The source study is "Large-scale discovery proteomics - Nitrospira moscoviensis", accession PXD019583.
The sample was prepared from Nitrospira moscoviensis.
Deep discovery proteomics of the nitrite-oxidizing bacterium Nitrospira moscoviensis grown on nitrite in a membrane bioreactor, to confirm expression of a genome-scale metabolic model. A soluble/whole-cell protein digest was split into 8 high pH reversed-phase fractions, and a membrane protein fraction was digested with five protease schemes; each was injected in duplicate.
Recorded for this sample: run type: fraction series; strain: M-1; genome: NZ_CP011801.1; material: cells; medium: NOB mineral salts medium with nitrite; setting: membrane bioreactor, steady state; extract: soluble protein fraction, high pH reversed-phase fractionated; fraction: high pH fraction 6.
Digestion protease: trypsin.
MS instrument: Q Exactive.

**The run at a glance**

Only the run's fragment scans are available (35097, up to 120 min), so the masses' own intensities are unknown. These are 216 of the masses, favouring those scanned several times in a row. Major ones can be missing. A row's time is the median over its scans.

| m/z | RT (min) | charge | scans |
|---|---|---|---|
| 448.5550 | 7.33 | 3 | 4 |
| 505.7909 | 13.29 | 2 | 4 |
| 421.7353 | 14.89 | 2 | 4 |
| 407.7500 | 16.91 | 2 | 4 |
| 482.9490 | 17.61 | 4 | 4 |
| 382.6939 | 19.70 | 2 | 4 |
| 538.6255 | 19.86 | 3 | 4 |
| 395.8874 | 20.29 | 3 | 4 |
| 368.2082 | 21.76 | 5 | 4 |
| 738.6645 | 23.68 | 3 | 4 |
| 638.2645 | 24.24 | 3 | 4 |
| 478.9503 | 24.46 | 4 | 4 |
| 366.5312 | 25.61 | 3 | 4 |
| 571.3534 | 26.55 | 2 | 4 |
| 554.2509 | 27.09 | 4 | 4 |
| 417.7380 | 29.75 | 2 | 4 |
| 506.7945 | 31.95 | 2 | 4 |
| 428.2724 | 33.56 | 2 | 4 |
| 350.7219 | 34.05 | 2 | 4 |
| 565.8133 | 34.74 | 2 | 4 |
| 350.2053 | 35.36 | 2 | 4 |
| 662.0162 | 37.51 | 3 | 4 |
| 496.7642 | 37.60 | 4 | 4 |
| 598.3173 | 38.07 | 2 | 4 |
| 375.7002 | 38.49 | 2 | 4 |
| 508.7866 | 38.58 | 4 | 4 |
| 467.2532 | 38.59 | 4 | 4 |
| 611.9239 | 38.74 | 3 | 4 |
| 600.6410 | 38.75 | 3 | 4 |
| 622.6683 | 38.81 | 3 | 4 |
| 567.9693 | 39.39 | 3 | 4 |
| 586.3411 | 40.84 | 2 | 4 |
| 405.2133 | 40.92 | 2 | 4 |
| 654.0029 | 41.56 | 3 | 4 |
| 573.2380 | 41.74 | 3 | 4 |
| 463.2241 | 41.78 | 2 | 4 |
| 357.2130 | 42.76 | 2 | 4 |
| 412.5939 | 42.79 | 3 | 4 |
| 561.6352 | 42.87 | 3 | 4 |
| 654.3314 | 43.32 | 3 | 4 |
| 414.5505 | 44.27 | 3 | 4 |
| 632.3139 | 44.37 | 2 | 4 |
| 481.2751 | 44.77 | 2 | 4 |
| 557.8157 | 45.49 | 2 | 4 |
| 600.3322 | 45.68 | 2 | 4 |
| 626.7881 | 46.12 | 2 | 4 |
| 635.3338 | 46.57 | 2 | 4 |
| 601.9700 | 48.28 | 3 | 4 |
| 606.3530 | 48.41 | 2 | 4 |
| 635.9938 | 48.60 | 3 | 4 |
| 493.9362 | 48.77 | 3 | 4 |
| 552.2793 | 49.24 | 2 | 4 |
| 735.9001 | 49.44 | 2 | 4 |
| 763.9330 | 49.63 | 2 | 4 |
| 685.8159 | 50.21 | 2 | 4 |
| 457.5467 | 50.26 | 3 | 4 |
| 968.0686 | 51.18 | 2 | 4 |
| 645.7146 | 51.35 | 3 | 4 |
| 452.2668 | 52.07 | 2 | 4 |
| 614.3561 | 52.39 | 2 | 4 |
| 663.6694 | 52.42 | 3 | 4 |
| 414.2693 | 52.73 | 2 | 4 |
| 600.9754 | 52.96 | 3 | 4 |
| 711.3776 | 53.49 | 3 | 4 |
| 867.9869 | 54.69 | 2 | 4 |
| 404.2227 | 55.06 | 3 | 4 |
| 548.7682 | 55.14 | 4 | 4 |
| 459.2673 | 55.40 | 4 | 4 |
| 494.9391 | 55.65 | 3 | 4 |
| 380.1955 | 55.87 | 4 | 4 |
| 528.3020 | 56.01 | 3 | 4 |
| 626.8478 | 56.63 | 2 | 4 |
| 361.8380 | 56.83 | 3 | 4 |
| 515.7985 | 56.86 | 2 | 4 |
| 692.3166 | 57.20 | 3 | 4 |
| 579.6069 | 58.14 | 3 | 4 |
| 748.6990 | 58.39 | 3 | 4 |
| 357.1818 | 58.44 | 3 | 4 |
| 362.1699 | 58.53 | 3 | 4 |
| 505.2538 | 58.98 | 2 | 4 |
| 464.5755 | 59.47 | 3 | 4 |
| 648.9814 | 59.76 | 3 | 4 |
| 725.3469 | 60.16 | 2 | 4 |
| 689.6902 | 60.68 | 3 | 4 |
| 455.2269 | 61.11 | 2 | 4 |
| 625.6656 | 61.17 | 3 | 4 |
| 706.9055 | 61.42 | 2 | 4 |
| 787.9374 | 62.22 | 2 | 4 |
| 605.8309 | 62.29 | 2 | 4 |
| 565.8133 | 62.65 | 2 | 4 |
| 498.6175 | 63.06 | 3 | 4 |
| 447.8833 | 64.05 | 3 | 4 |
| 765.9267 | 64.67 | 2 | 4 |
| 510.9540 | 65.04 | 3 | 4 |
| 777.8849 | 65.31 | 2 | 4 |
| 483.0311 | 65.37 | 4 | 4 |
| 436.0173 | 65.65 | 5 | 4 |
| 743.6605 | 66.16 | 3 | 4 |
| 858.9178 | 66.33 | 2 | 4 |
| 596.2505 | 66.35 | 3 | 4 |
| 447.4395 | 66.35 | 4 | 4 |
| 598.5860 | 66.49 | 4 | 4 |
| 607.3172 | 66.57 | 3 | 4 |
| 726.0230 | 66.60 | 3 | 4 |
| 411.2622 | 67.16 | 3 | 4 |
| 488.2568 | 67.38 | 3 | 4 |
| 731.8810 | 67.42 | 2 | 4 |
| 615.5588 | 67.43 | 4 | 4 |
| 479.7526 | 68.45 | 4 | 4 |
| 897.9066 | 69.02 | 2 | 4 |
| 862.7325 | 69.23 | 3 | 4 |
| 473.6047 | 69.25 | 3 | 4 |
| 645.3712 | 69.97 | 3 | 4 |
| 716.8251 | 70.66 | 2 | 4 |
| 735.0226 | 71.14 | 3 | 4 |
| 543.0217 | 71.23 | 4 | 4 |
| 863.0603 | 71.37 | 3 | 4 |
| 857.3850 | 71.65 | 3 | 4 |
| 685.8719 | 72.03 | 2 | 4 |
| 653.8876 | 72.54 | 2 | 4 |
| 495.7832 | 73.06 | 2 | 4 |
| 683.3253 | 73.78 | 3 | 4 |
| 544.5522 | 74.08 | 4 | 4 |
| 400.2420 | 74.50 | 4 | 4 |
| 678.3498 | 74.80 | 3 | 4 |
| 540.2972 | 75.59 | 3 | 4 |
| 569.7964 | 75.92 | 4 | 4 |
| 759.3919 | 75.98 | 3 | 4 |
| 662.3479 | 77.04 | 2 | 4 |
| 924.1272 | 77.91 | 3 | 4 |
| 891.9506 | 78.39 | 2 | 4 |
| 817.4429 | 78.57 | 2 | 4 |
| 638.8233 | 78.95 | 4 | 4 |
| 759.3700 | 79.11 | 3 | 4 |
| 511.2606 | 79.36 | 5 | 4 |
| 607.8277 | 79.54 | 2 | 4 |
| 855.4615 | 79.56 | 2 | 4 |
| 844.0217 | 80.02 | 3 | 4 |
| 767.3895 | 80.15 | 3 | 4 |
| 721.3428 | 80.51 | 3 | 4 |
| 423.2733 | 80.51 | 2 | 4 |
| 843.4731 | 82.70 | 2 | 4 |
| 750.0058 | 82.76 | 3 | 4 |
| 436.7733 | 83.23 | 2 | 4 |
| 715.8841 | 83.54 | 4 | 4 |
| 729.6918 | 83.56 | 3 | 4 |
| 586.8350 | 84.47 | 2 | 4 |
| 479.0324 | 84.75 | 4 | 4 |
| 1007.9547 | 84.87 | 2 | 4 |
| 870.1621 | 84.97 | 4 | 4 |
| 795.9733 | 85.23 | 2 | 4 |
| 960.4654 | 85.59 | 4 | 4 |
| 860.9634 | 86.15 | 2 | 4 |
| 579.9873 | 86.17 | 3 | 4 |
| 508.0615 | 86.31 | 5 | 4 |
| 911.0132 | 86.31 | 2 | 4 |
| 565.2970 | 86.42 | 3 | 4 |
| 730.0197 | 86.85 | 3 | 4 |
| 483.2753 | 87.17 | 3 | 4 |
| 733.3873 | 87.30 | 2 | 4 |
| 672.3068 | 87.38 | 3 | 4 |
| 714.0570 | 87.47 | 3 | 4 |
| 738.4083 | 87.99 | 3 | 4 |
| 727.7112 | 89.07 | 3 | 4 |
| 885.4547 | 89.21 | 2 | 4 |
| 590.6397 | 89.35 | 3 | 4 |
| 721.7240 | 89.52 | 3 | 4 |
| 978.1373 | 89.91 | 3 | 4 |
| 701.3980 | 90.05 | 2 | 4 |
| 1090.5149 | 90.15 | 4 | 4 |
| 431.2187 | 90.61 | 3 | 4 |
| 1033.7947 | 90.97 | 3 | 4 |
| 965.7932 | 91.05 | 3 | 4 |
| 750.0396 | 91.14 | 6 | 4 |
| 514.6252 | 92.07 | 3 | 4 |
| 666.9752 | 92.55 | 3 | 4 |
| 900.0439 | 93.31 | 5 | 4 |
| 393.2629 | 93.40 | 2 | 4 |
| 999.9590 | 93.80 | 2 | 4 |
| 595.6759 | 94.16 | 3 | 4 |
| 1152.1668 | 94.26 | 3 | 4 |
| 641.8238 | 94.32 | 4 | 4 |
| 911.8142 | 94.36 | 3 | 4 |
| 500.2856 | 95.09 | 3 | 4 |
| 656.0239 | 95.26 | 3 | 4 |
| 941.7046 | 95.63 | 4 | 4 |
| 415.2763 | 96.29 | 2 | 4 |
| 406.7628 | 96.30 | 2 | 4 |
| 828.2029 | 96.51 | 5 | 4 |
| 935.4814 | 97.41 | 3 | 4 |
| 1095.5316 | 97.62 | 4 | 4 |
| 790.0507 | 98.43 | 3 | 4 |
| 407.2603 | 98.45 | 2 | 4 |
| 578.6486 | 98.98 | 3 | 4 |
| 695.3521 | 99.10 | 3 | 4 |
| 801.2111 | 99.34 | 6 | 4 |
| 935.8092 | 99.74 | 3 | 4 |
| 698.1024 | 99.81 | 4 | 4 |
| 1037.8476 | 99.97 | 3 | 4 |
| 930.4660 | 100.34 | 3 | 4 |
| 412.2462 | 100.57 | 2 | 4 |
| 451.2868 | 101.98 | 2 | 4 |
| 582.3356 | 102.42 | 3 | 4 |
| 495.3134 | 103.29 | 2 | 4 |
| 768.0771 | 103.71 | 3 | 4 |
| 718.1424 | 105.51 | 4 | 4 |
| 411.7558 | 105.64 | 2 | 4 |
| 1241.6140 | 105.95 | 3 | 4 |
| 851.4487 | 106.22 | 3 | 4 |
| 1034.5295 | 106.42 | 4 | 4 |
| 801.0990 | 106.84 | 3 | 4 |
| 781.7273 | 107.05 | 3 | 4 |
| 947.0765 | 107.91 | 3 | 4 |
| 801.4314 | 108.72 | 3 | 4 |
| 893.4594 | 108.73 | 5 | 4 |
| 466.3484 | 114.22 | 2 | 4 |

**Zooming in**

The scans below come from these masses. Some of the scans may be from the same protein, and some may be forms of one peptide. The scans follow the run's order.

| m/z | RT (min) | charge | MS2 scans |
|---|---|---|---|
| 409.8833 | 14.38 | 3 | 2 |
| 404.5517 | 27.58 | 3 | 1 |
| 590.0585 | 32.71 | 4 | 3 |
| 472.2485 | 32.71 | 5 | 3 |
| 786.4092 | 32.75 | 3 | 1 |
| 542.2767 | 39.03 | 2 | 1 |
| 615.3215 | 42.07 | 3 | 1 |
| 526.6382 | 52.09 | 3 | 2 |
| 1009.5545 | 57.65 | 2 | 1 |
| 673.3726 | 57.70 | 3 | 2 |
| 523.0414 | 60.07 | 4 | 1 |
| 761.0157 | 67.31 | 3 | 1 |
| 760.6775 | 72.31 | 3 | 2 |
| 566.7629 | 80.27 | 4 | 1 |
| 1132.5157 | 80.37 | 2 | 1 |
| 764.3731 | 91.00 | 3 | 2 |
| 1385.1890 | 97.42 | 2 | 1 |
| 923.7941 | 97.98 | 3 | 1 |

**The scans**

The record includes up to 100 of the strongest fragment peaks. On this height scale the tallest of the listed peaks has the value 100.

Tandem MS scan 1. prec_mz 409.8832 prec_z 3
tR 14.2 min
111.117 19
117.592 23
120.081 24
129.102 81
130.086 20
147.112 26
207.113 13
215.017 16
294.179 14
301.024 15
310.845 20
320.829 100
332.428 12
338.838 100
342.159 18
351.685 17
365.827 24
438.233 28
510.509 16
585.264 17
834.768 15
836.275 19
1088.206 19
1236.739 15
Annotation:
147.112 y1 +K
294.179 y2 +F
438.233 y4 +GS
585.264 y5 +M[Oxidation]
129.102 y1-H2O
130.086 y1-NH3
120.081 imm. F
Rank 1: KVTVSQM[Oxidation]GSFK
Assignment confidence: strong, 90%
Protein: 2-oxoacid:ferredoxin oxidoreductase, beta subunit (forB, A0A0K2G8D4)

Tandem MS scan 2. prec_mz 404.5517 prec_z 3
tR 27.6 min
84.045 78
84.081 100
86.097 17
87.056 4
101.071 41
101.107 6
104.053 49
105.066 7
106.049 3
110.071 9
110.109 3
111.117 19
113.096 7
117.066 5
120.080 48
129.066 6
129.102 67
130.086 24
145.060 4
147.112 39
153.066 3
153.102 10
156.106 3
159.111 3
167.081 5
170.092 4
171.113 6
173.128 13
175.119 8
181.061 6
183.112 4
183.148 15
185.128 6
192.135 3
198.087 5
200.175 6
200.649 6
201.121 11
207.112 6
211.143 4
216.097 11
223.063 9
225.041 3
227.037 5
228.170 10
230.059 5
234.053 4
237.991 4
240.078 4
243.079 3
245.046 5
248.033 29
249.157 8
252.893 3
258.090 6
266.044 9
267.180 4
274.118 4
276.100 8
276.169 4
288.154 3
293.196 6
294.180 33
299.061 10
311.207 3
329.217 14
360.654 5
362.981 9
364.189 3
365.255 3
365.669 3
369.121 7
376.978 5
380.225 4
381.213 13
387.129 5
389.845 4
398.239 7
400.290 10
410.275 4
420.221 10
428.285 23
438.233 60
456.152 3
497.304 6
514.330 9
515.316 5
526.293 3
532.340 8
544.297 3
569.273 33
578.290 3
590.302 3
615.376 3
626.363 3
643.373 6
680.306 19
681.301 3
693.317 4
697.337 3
Relative to scan 1, this peptide measures about 15.99 Da lighter. The peaks in common include that scan's y1, y2 and y4. Shifted by that mass: that scan's y5 to 569.273.
Annotation:
147.112 y1 +K
294.180 y2 +F
381.213 y3 +S
438.233 y4 +G
569.273 y5 +M
697.337 y6 +Q
228.170 b2 +KV
329.217 b3 +T
428.285 b4 +V
515.316 b5 +S
643.373 b6 +Q
129.102 y1-H2O
130.086 y1-NH3
276.169 y2-H2O
364.189 y3-NH3
420.221 y4-H2O
680.306 y6-NH3
211.143 b2-NH3
311.207 b3-H2O
156.106 b3-H2O++
410.275 b4-H2O
497.304 b5-H2O
249.157 b5-H2O++
101.107 a1
200.175 a2
400.290 a4
615.376 a6
258.090 internal MGS-H2O
276.100 internal MGS
288.154 internal TVS
84.045 imm. Q-NH3
84.081 imm. K-NH3
101.071 imm. Q
104.053 imm. M
120.080 imm. F
Rank 1: KVTVSQMGSFK
Assignment confidence: very strong, 99%
Protein: 2-oxoacid:ferredoxin oxidoreductase, beta subunit (forB, A0A0K2G8D4)

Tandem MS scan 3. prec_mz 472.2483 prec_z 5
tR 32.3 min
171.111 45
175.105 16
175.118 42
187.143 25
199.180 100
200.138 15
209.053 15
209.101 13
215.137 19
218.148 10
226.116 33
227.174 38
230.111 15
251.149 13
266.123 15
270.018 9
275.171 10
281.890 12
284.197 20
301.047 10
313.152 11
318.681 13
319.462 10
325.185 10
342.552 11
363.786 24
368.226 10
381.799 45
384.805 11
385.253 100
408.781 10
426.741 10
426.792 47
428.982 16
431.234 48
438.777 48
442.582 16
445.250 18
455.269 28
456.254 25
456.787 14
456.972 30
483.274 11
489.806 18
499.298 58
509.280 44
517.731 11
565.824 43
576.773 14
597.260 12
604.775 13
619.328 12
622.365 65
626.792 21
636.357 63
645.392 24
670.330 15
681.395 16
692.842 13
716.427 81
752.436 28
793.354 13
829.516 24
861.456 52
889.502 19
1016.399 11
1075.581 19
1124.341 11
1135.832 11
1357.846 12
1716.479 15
Annotation:
175.118 y1 +R
385.253 y3 +PL
499.298 y4 +N
636.357 y5 +H
318.681 y5++
861.456 y7 +PQ
431.234 y7++
1075.581 y9 +TI
442.582 y11+++ +HL
215.137 b2 +LT
368.226 y3-NH3
619.328 y5-NH3
187.143 a2
325.185 internal NPL
Rank 1: LTTQEHGQHHLTIPQHNPLR
Assignment confidence: strong, 90%
Protein: YcfA family protein (NITMOv2_3350, A0A0K2GGJ1)

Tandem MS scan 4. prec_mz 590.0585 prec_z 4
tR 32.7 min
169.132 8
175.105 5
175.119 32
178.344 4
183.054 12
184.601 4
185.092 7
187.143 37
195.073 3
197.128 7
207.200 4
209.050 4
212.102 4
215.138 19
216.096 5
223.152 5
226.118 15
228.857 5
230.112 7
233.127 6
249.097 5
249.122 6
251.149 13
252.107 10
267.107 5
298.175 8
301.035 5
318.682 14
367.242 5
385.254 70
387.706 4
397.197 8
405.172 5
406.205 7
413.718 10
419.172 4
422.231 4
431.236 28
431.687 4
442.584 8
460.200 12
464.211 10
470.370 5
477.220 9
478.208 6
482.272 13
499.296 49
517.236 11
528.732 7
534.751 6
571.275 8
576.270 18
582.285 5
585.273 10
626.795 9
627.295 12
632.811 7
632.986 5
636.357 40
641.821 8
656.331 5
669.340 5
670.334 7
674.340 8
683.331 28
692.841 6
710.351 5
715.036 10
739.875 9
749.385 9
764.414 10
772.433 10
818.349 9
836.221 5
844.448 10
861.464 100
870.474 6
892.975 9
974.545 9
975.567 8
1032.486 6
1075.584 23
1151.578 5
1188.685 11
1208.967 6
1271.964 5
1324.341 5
Same neutral mass as scan 3, at another charge and at about the same time. Recurring here: that scan's y3, y4, y5, y5++, y7, y7++, y9 and y11+++.
Annotation:
175.119 y1 +R
385.254 y3 +PL
499.296 y4 +N
636.357 y5 +H
318.682 y5++
764.414 y6 +Q
861.464 y7 +P
431.236 y7++
974.545 y8 +I
1075.584 y9 +T
1188.685 y10 +L
442.584 y11+++ +H
892.975 y15++
715.036 y18+++ +TQE
215.138 b2 +LT
710.351 b6
1032.486 b9 +GQH
585.273 b10++ +H
641.821 b11++ +L
367.242 y3-H2O
482.272 y4-NH3
844.448 y7-NH3
197.128 b2-H2O
298.175 b3-H2O
576.270 b10-H2O++
632.811 b11-H2O++
683.331 b12-H2O++
739.875 b13-H2O++
187.143 a2
212.102 internal NP
226.118 internal PQ
230.112 internal TQ
249.097 internal EH-H2O
251.149 internal HL
252.107 internal HN
267.107 internal EH
460.200 internal TTQE
477.220 internal PQHN
Rank 1: LTTQEHGQHHLTIPQHNPLR
Assignment confidence: very strong, 99%
Protein: YcfA family protein (NITMOv2_3350, A0A0K2GGJ1)

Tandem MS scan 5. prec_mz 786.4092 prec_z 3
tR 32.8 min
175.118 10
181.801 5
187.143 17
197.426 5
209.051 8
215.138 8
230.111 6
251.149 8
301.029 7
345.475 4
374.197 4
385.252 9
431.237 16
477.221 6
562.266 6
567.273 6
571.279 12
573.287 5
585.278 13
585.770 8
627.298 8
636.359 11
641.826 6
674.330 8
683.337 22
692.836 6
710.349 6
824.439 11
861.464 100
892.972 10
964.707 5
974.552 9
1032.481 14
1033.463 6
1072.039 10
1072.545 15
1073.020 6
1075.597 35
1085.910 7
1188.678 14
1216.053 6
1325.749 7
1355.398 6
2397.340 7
Same neutral mass as scan 3, at another charge and at about the same time. Shared peaks include scan 3's b2, y1, y3, y5, y7, y7++ and y9.
Annotation:
175.118 y1 +R
385.252 y3 +PL
636.359 y5 +HN
861.464 y7 +PQ
431.237 y7++
974.552 y8 +I
1075.597 y9 +T
1188.678 y10 +L
1325.749 y11 +H
824.439 y14++ +GQH
892.972 y15++ +H
1072.039 y18++ +TQE
215.138 b2 +LT
573.287 b5 +TQE
710.349 b6 +H
1032.481 b9 +GQH
585.278 b10++ +H
641.826 b11++ +L
374.197 y6-NH3++
683.337 b12-H2O++
187.143 a2
230.111 internal TQ
251.149 internal HL
477.221 internal PQHN
1072.545 y18++ isotope
Rank 1: LTTQEHGQHHLTIPQHNPLR
Assignment confidence: very strong, 99%
Protein: YcfA family protein (NITMOv2_3350, A0A0K2GGJ1)

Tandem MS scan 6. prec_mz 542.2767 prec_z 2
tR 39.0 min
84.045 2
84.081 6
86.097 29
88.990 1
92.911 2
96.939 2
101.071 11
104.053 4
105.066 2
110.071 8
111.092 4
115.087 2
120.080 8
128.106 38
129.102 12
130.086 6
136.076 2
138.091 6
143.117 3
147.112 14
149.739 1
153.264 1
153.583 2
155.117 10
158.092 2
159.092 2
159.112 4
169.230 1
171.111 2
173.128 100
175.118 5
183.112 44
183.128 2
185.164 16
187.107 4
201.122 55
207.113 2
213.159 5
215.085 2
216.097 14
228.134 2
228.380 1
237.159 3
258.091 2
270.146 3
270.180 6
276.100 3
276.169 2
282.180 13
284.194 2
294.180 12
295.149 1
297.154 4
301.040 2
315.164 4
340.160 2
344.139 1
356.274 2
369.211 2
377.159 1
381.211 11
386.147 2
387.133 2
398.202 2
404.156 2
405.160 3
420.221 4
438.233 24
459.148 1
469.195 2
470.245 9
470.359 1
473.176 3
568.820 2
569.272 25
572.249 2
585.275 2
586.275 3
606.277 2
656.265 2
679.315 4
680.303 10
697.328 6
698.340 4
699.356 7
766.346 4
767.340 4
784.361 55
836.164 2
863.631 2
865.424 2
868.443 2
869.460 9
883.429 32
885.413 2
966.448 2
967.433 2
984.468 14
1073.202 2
Compared with scan 2, this peptide measures about 128.09 Da lighter. Recurring here: scan 2's y1, y2, y3, y4, y5 and y6. Moved by the same mass: that scan's b3 to 201.122 (b2 here).
Annotation:
147.112 y1 +K
294.180 y2 +F
381.211 y3 +S
438.233 y4 +G
569.272 y5 +M
697.328 y6 +Q
784.361 y7 +S
883.429 y8 +V
984.468 y9 +T
201.122 b2 +VT
129.102 y1-H2O
130.086 y1-NH3
276.169 y2-H2O
420.221 y4-H2O
679.315 y6-H2O
680.303 y6-NH3
340.160 y6-H2O++
766.346 y7-H2O
767.340 y7-NH3
865.424 y8-H2O
183.112 b2-H2O
282.180 b3-H2O
369.211 b4-H2O
173.128 a2
159.112 internal VS-CO
187.107 internal VS
216.097 internal SQ
258.091 internal MGS-H2O
276.100 internal MGS
297.154 internal VSQ-H2O
315.164 internal VSQ
404.156 internal SQMG
84.045 imm. Q-NH3
84.081 imm. K-NH3
101.071 imm. Q
104.053 imm. M
120.080 imm. F
Rank 1: VTVSQMGSFK
Assignment confidence: very strong, 99%
Protein: 2-oxoacid:ferredoxin oxidoreductase, beta subunit (forB, A0A0K2G8D4)

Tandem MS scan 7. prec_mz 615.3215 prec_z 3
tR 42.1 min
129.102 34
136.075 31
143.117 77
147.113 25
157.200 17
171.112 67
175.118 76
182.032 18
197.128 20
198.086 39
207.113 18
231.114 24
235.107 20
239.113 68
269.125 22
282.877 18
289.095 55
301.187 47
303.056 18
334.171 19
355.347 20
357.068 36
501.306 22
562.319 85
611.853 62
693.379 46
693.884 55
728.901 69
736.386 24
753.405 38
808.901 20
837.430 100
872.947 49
Annotation:
175.118 y1 +R
753.405 y6
562.319 y10++
611.853 y11++ +V
693.379 y12++ +Y
728.901 y13++ +A
808.901 y14++ +C[Carbamidomethyl]
837.430 y15++ +G
872.947 y16++ +A
171.112 b2 +VA
736.386 y6-NH3
143.117 a2
197.128 internal VP
207.113 internal AY-CO
235.107 internal AY
289.095 internal AGC[Carbamidomethyl]
136.075 imm. Y
693.884 y12++ isotope
Rank 1: VAGC[Carbamidomethyl]AYVATVVPNNPRR
Assignment confidence: very strong, 99%
Protein: 2-oxoacid:ferredoxin oxidoreductase, beta subunit (forB, A0A0K2G8D4)

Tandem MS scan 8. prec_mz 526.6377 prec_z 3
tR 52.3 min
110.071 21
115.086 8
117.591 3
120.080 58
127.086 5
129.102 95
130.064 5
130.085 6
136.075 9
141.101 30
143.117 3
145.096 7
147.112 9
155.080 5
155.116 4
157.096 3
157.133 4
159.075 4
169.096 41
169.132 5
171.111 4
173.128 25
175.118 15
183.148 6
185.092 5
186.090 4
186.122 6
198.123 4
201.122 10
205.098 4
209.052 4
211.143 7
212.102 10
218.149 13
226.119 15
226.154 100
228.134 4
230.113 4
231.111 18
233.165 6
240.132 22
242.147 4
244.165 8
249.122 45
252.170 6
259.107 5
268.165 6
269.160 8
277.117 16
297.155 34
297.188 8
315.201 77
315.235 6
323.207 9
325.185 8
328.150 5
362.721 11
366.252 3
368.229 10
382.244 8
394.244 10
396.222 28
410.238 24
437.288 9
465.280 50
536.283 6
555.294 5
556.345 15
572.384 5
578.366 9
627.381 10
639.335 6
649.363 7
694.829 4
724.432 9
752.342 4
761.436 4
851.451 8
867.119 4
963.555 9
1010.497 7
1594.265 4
Annotation:
218.149 y2 +KA
315.201 y3 +P
556.345 y6 +GAI
627.381 y7 +A
724.432 y8 +P
362.721 y8++
963.555 y11 +PAA
277.117 b2 +EF
201.122 y2-NH3
297.188 y3-H2O
259.107 b2-H2O
249.122 a2
226.119 internal PAG
240.132 internal PAA
242.147 internal GAI
297.155 internal APAG
323.207 internal PKP
368.229 internal KPAA
394.244 internal PKPA
410.238 internal PAGAI
465.280 internal PKPAA
120.080 imm. F
Rank 1: EFLPKPAAPAGAIPKA
Assignment confidence: strong, 90%
Protein: 2-oxoacid:ferredoxin oxidoreductase, beta subunit (forB, A0A0K2G8D4)

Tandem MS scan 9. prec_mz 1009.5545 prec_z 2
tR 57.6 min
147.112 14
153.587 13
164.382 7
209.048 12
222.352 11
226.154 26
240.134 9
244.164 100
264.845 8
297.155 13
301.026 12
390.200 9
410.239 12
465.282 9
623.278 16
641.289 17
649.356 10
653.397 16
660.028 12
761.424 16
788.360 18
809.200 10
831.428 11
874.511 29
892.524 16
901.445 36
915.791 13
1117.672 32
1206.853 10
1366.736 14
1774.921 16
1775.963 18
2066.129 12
Annotation:
147.112 y1 +K
244.164 y2 +P
653.397 y7
892.524 y10 +PAA
1117.672 y12 +PK
641.289 b5
788.360 b6 +F
901.445 b7 +L
831.428 b16++
1774.921 b17 +I
226.154 y2-H2O
623.278 b5-H2O
240.134 internal PAA
297.155 internal APAG
390.200 internal EFL
410.239 internal PAGAI
465.282 internal PKPAA
Rank 1: YGYKEFLPKPAAPAGAIPK
Assignment confidence: strong, 90%
Protein: 2-oxoacid:ferredoxin oxidoreductase, beta subunit (forB, A0A0K2G8D4)

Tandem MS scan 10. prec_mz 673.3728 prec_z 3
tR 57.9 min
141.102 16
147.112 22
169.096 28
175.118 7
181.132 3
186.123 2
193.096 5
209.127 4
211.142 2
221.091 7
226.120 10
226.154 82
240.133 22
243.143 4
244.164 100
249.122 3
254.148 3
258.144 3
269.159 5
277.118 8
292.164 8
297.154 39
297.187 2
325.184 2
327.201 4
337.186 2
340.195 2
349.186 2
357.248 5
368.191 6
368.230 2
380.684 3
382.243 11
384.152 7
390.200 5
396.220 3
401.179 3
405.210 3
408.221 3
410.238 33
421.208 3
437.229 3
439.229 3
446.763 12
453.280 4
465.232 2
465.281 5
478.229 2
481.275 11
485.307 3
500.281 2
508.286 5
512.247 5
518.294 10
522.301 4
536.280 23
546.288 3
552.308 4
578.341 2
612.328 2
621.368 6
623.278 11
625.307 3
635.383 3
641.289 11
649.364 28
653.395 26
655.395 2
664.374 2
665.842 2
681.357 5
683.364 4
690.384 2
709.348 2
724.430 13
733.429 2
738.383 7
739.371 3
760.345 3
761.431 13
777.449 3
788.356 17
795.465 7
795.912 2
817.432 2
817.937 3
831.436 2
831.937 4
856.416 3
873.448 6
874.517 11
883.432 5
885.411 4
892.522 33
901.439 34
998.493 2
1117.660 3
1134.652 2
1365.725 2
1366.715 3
The same neutral mass as scan 9, in a different charge state and at about the same time. Recurring here: that scan's b6, b7, b16++, y1, y2, y7, y10 and y12.
Annotation:
147.112 y1 +K
244.164 y2 +P
357.248 y3 +I
485.307 y5 +GA
653.395 y7 +PA
327.201 y7++
724.430 y8 +A
795.465 y9 +A
892.522 y10 +P
446.763 y10++
1117.660 y12 +PK
221.091 b2 +YG
384.152 b3 +Y
512.247 b4 +K
641.289 b5 +E
788.356 b6 +F
901.439 b7 +L
998.493 b8 +P
612.328 b10++ +KP
1365.725 b12 +AA
683.364 b12++
795.912 b15++ +PAG
831.436 b16++ +A
226.154 y2-H2O
623.278 b5-H2O
883.432 b7-H2O
193.096 a2
873.448 a7
240.133 internal PAA
297.154 internal APAG
337.186 internal PAAP
349.186 internal GYK
368.230 internal KPAA
390.200 internal EFL
405.210 internal KEF
408.221 internal PAAPA
410.238 internal PAGAI
421.208 internal YKE
465.281 internal PKPAA
478.229 internal GYKE
518.294 internal KEFL
831.937 b16++ isotope
Rank 1: YGYKEFLPKPAAPAGAIPK
Assignment confidence: very strong, 99%
Protein: 2-oxoacid:ferredoxin oxidoreductase, beta subunit (forB, A0A0K2G8D4)

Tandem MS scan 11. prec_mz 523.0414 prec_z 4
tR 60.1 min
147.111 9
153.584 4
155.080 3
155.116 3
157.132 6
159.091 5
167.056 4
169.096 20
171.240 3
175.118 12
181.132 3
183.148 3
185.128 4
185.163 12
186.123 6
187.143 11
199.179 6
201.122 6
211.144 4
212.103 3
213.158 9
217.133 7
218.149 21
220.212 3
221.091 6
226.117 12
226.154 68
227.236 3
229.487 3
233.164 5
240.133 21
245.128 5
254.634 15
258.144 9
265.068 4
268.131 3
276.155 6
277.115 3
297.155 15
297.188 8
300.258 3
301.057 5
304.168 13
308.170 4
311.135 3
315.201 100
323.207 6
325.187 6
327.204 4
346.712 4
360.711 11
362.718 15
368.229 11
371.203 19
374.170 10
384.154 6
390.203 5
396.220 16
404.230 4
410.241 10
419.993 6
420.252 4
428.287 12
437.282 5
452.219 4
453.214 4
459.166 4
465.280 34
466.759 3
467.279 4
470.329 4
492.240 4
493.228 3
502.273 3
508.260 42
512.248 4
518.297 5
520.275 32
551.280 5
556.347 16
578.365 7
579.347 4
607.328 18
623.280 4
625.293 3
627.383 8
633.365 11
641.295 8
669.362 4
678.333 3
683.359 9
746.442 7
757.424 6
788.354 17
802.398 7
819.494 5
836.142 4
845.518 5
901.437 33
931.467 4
Compared with scan 10, this peptide measures about 71.04 Da heavier. The peaks in common include that scan's b2, b3, b4, b5, b6, b7 and b12++. Shifted by that mass, divided by the ion's charge: that scan's y1 to 218.149 (y2 here), y2 to 315.201 (y3 here), y3 to 428.287 (y4 here), y5 to 556.347 (y6 here), y7++ to 362.718 (y8++ here).
Annotation:
218.149 y2 +KA
315.201 y3 +P
428.287 y4 +I
556.347 y6 +GA
627.383 y7 +A
362.718 y8++ +P
221.091 b2 +YG
384.154 b3 +Y
512.248 b4 +K
641.295 b5 +E
788.354 b6 +F
901.437 b7 +L
683.359 b12++
201.122 y2-NH3
297.188 y3-H2O
623.280 b5-H2O
226.117 internal PAG
240.133 internal PAA
297.155 internal APAG
323.207 internal PKP
368.229 internal KPAA
390.203 internal EFL
410.241 internal PAGAI
465.280 internal PKPAA
518.297 internal KEFL
Rank 1: YGYKEFLPKPAAPAGAIPKA
Assignment confidence: very strong, 99%
Protein: 2-oxoacid:ferredoxin oxidoreductase, beta subunit (forB, A0A0K2G8D4)

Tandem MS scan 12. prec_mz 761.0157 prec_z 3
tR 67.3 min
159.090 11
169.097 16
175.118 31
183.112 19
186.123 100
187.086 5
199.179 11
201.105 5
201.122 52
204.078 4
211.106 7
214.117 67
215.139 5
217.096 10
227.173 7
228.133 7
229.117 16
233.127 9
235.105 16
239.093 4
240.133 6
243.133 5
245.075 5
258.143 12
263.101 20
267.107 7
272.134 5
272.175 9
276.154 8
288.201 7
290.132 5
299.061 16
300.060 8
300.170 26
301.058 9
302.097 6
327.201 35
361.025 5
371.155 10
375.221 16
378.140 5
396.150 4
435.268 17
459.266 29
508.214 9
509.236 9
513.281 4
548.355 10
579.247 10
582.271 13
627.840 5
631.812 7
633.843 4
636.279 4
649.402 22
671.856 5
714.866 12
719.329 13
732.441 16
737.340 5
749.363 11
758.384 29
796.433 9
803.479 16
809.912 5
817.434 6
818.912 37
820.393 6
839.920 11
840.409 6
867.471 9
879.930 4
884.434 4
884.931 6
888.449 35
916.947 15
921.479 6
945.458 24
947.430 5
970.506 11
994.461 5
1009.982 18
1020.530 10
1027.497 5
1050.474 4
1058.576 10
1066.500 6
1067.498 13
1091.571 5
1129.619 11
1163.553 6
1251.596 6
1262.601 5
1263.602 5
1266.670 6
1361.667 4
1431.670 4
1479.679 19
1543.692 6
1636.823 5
Annotation:
175.118 y1 +R
288.201 y2 +I
435.268 y3 +F
548.355 y4 +L
649.402 y5 +T
796.433 y6 +M[Oxidation]
867.471 y7 +A
1027.497 y8 +C[Carbamidomethyl]
1543.692 y13
229.117 b2 +EV
737.340 b6
732.441 y6-CH4SO
803.479 y7-CH4SO
1020.530 y9-CH4SO
1066.500 y9-H2O
1067.498 y9-NH3
1251.596 y11-CH4SO
1479.679 y13-CH4SO
211.106 b2-H2O
582.271 b5-H2O
719.329 b6-H2O
947.430 b8-H2O
201.122 a2
378.140 internal EEH-H2O
396.150 internal EEH
509.236 internal LEEH
Rank 1: EVLEEHPMC[Carbamidomethyl]AGC[Carbamidomethyl]AM[Oxidation]TLFIR picked at isotope +1
Assignment confidence: very strong, 99%
Protein: 2-oxoacid:ferredoxin oxidoreductase, beta subunit (forB, A0A0K2G8D4)

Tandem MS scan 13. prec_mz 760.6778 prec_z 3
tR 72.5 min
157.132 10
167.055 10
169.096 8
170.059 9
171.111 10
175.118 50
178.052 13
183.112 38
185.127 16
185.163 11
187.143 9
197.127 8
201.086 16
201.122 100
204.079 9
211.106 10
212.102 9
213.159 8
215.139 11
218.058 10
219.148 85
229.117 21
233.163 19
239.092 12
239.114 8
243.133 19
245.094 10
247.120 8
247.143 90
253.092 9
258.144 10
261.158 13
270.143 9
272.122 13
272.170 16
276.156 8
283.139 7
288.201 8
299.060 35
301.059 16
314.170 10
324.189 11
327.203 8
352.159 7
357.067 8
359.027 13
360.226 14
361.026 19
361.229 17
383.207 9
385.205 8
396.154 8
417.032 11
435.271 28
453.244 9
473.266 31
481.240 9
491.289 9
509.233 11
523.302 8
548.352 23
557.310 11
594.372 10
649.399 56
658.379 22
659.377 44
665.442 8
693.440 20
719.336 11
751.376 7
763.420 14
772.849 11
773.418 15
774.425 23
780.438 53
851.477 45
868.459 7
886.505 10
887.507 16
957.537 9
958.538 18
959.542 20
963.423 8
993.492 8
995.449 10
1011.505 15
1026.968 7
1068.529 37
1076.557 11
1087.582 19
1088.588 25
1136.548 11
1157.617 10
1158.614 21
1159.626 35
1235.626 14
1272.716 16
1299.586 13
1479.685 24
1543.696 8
Annotation:
175.118 y1 +R
288.201 y2 +I
435.271 y3 +F
548.352 y4 +L
649.399 y5 +T
780.438 y6 +M
851.477 y7 +A
1011.505 y8 +C[Carbamidomethyl]
1068.529 y9 +G
1299.586 y11 +C[Carbamidomethyl]A
1543.696 y13 +PM[Oxidation]
229.117 b2 +EV
763.420 y6-NH3
993.492 y8-H2O
1479.685 y13-CH4SO
211.106 b2-H2O
324.189 b3-H2O
719.336 b6-H2O
963.423 b8-H2O
201.122 a2
509.233 internal LEEH
Rank 1: EVLEEHPM[Oxidation]C[Carbamidomethyl]AGC[Carbamidomethyl]AMTLFIR
Assignment confidence: very strong, 99%
Protein: 2-oxoacid:ferredoxin oxidoreductase, beta subunit (forB, A0A0K2G8D4)

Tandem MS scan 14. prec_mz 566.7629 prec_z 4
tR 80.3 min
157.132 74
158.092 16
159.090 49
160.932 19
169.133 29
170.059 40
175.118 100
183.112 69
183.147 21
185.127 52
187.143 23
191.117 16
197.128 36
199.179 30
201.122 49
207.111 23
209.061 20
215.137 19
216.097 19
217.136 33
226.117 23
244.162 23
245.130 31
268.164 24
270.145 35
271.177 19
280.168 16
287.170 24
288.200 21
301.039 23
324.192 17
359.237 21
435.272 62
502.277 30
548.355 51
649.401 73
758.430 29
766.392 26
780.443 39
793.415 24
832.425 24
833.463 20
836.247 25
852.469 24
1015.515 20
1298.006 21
Relative to scan 13, this peptide measures about 15.99 Da lighter. The peaks in common include that scan's y1, y2, y3, y4, y5 and y6.
Annotation:
175.118 y1 +R
288.200 y2 +I
435.272 y3 +F
548.355 y4 +L
649.401 y5 +T
780.443 y6 +M
158.092 y1-NH3
271.177 y2-NH3
833.463 y7-H2O
324.192 b3-H2O
201.122 a2
Rank 1: EVLEEHPMC[Carbamidomethyl]AGC[Carbamidomethyl]AMTLFIR
Assignment confidence: strong, 90%
Protein: 2-oxoacid:ferredoxin oxidoreductase, beta subunit (forB, A0A0K2G8D4)

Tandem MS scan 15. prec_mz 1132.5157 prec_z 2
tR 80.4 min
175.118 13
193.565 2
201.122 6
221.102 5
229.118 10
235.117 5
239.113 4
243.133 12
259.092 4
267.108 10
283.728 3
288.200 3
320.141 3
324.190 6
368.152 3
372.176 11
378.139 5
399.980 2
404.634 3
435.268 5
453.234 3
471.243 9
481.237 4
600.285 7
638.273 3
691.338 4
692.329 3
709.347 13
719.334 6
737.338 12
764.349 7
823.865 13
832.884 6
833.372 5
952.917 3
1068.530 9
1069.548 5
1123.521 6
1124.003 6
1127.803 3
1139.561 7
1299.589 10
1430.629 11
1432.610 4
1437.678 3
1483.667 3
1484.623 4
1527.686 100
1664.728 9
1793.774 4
The same neutral mass as scan 14, in a different charge state and at about the same time. The peaks in common include scan 14's y1, y2 and y3.
Annotation:
175.118 y1 +R
288.200 y2 +I
435.268 y3 +F
1068.530 y9
1139.561 y10 +A
1299.589 y11 +C[Carbamidomethyl]
1430.629 y12 +M
1527.686 y13 +P
764.349 y13++
1664.728 y14 +H
832.884 y14++
1793.774 y15 +E
229.118 b2 +EV
471.243 b4 +LE
600.285 b5 +E
737.338 b6 +H
823.865 y14-H2O++
952.917 y16-H2O++
324.190 b3-H2O
453.234 b4-H2O
719.334 b6-H2O
201.122 a2
709.347 a6
1123.521 p-H2O++
1124.003 p-NH3++
235.117 internal HP
239.113 internal EH-CO
243.133 internal LE
259.092 internal EE
267.108 internal EH
372.176 internal LEE
Rank 1: EVLEEHPMC[Carbamidomethyl]AGC[Carbamidomethyl]AMTLFIR
Assignment confidence: very strong, 99%
Protein: 2-oxoacid:ferredoxin oxidoreductase, beta subunit (forB, A0A0K2G8D4)

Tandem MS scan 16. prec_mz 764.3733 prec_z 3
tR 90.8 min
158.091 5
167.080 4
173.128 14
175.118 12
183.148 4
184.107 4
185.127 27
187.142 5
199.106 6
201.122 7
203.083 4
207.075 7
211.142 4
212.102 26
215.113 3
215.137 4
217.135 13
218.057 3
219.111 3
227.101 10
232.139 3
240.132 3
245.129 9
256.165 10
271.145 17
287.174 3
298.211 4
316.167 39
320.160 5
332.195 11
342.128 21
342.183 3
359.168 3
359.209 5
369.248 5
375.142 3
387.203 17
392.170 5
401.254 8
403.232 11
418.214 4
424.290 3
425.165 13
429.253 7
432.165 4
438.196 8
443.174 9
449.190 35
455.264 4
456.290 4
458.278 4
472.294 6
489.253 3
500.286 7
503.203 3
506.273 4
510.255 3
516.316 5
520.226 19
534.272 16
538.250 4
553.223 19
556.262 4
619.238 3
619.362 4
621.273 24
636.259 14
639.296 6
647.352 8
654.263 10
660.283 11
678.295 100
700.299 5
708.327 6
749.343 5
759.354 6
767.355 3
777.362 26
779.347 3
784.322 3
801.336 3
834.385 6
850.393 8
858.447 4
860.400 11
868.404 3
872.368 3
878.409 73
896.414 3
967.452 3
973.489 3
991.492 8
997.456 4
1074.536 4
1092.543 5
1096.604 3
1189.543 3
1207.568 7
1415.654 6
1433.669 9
Annotation:
175.118 y1 +R
232.139 y2 +G
392.170 y3 +C[Carbamidomethyl]
449.190 y4 +G
520.226 y5 +A
621.273 y6 +T
678.295 y7 +G
777.362 y8 +V
878.409 y9 +T
991.492 y10 +I
1092.543 y11 +T
1207.568 y12 +D
1433.669 y14 +PE
896.414 y17++ +FPN
185.127 b2 +LA
316.167 b3 +M
429.253 b4 +I
500.286 b5 +A
647.352 b6 +F
858.447 b8 +PN
158.091 y1-NH3
215.113 y2-NH3
375.142 y3-NH3
432.165 y4-NH3
503.203 y5-NH3
660.283 y7-H2O
759.354 y8-H2O
860.400 y9-H2O
973.489 y10-H2O
1074.536 y11-H2O
1415.654 y14-H2O
708.327 y14-H2O++
401.254 a4
472.294 a5
619.362 a6
173.128 internal TV-CO
184.107 internal PN-CO
187.142 internal TI-CO
199.106 internal PE-CO
201.122 internal TV
203.083 internal AM
212.102 internal PN
215.137 internal TI
217.135 internal MI-CO
218.057 internal GC[Carbamidomethyl]
219.111 internal AF
227.101 internal PE
245.129 internal MI
332.195 internal IAF
342.128 internal PED
359.168 internal FPN
387.203 internal AMIA
438.196 internal PNPE
443.174 internal PEDT
553.223 internal PNPED
556.262 internal PEDTI
Rank 1: LAMIAFPNPEDTITVGTAGC[Carbamidomethyl]GR
Assignment confidence: very strong, 99%
Protein: 2-oxoacid:ferredoxin oxidoreductase, beta subunit (forB, A0A0K2G8D4)

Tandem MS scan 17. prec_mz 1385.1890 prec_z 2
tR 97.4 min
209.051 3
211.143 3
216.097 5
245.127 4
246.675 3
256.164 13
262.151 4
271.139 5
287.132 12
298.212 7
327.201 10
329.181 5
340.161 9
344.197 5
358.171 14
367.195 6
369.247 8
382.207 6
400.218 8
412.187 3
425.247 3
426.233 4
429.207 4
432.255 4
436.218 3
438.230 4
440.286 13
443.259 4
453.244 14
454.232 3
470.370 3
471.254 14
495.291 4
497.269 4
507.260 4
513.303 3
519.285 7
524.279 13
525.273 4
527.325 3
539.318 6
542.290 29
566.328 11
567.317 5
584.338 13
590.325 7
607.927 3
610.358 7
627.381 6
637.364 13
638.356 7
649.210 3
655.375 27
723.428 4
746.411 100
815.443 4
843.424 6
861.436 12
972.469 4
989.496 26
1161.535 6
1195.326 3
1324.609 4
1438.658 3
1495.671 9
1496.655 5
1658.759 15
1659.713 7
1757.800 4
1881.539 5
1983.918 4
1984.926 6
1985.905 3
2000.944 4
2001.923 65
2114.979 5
Annotation:
262.151 y2 +SR
432.255 y4 +GL
519.285 y5 +S
590.325 y6 +A
746.411 y8 +GV
861.436 y9 +N[Deamidated]
989.496 y10 +Q
1161.535 y12 +GD
1324.609 y13 +Y
1438.658 y14 +N
1495.671 y15 +G
1658.759 y16 +Y
1757.800 y17 +V
2001.923 y19 +PF
2114.979 y20 +I
298.212 b3 +LAI
513.303 b5 +SQ
584.338 b6 +A
655.375 b7 +A
245.127 y2-NH3
843.424 y9-H2O
972.469 y10-NH3
1983.918 y19-H2O
1984.926 y19-NH3
495.291 b5-H2O
566.328 b6-H2O
567.317 b6-NH3
637.364 b7-H2O
638.356 b7-NH3
627.381 a7
211.143 internal IP
216.097 internal SQ
256.164 internal AAI
271.139 internal QAA
287.132 internal SQA
329.181 internal ISQ
344.197 internal PFV
358.171 internal SQAA
400.218 internal AISQ
507.260 internal PFVY
Rank 1: LAISQAAIPFVYGNYGDQN[Deamidated]GVASGLSR
Assignment confidence: very strong, 99%
Protein: 2-oxoacid:ferredoxin oxidoreductase, beta subunit (forB, A0A0K2G8D4)

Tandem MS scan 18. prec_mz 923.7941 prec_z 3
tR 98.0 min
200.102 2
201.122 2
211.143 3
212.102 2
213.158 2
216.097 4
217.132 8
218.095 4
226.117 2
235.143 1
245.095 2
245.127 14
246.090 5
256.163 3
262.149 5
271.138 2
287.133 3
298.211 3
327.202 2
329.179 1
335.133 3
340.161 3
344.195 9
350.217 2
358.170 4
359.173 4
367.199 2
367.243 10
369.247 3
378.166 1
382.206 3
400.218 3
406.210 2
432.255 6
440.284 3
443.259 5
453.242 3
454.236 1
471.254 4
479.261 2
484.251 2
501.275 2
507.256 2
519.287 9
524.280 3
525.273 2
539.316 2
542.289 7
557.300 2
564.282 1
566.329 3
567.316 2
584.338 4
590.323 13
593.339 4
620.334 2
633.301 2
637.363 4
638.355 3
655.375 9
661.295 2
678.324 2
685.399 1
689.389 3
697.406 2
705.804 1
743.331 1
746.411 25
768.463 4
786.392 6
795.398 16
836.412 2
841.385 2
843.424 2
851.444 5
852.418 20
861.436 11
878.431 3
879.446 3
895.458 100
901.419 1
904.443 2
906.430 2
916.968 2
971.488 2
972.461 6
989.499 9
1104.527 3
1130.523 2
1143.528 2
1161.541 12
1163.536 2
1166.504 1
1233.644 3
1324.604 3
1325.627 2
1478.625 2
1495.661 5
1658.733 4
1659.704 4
Same neutral mass as scan 17, in a different charge state. Shared peaks include scan 17's y6, y8, y9, y10, y12, y13, y15 and y16.
Annotation:
262.149 y2 +SR
432.255 y4 +GL
519.287 y5 +S
590.323 y6 +A
689.389 y7 +V
746.411 y8 +G
861.436 y9 +N[Deamidated]
989.499 y10 +Q
1104.527 y11 +D
1161.541 y12 +G
1324.604 y13 +Y
1495.661 y15 +GN
1658.733 y16 +Y
298.211 b3 +LAI
584.338 b6 +SQA
655.375 b7 +A
768.463 b8 +I
501.275 y5-H2O
843.424 y9-H2O
971.488 y10-H2O
972.461 y10-NH3
1143.528 y12-H2O
566.329 b6-H2O
567.316 b6-NH3
637.363 b7-H2O
638.355 b7-NH3
216.097 internal ASG
256.163 internal AAI
271.138 internal QAA
287.133 internal SQA
329.179 internal ISQ
335.133 internal YGN
344.195 internal PFV
358.170 internal SQAA
400.218 internal AISQ
507.256 internal PFVY
564.282 internal PFVYG
678.324 internal PFVYGN
Rank 1: LAISQAAIPFVYGNYGDQN[Deamidated]GVASGLSR
Assignment confidence: very strong, 99%
Protein: 2-oxoacid:ferredoxin oxidoreductase, beta subunit (forB, A0A0K2G8D4)

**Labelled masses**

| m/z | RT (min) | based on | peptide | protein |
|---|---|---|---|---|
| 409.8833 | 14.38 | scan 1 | KVTVSQM[Oxidation]GSFK | forB |
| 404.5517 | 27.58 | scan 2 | KVTVSQMGSFK | forB |
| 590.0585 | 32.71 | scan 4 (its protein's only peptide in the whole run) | LTTQEHGQHHLTIPQHNPLR | YcfA family protein (A0A0K2GGJ1) (rests on one peptide) |
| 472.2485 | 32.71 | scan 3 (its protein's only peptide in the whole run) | LTTQEHGQHHLTIPQHNPLR | YcfA family protein (A0A0K2GGJ1) (rests on one peptide) |
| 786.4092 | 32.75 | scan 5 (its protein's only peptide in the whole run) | LTTQEHGQHHLTIPQHNPLR | YcfA family protein (A0A0K2GGJ1) (rests on one peptide) |
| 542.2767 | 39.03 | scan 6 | VTVSQMGSFK | forB |
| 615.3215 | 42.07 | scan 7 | VAGC[Carbamidomethyl]AYVATVVPNNPRR | forB |
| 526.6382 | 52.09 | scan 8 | EFLPKPAAPAGAIPKA | forB |
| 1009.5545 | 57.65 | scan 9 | YGYKEFLPKPAAPAGAIPK | forB |
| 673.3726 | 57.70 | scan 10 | YGYKEFLPKPAAPAGAIPK | forB |
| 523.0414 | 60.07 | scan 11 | YGYKEFLPKPAAPAGAIPKA | forB |
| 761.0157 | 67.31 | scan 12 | EVLEEHPMC[Carbamidomethyl]AGC[Carbamidomethyl]AM[Oxidation]TLFIR picked at isotope +1 | forB |
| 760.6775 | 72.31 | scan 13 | EVLEEHPM[Oxidation]C[Carbamidomethyl]AGC[Carbamidomethyl]AMTLFIR | forB |
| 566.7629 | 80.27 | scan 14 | EVLEEHPMC[Carbamidomethyl]AGC[Carbamidomethyl]AMTLFIR | forB |
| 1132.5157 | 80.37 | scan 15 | EVLEEHPMC[Carbamidomethyl]AGC[Carbamidomethyl]AMTLFIR | forB |
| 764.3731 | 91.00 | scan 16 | LAMIAFPNPEDTITVGTAGC[Carbamidomethyl]GR | forB |
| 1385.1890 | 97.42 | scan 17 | LAISQAAIPFVYGNYGDQN[Deamidated]GVASGLSR | forB |
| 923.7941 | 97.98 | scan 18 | LAISQAAIPFVYGNYGDQN[Deamidated]GVASGLSR | forB |

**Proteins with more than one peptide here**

- Scans 1, 2, 6, 7, 8, 9, 10, 11, 12, 13, 14, 15, 16, 17 and 18: 9 peptides of 2-oxoacid:ferredoxin oxidoreductase, beta subunit (forB, A0A0K2G8D4). These scans cover residues 32-110, 197-213 and 280-299 of its 299 residues.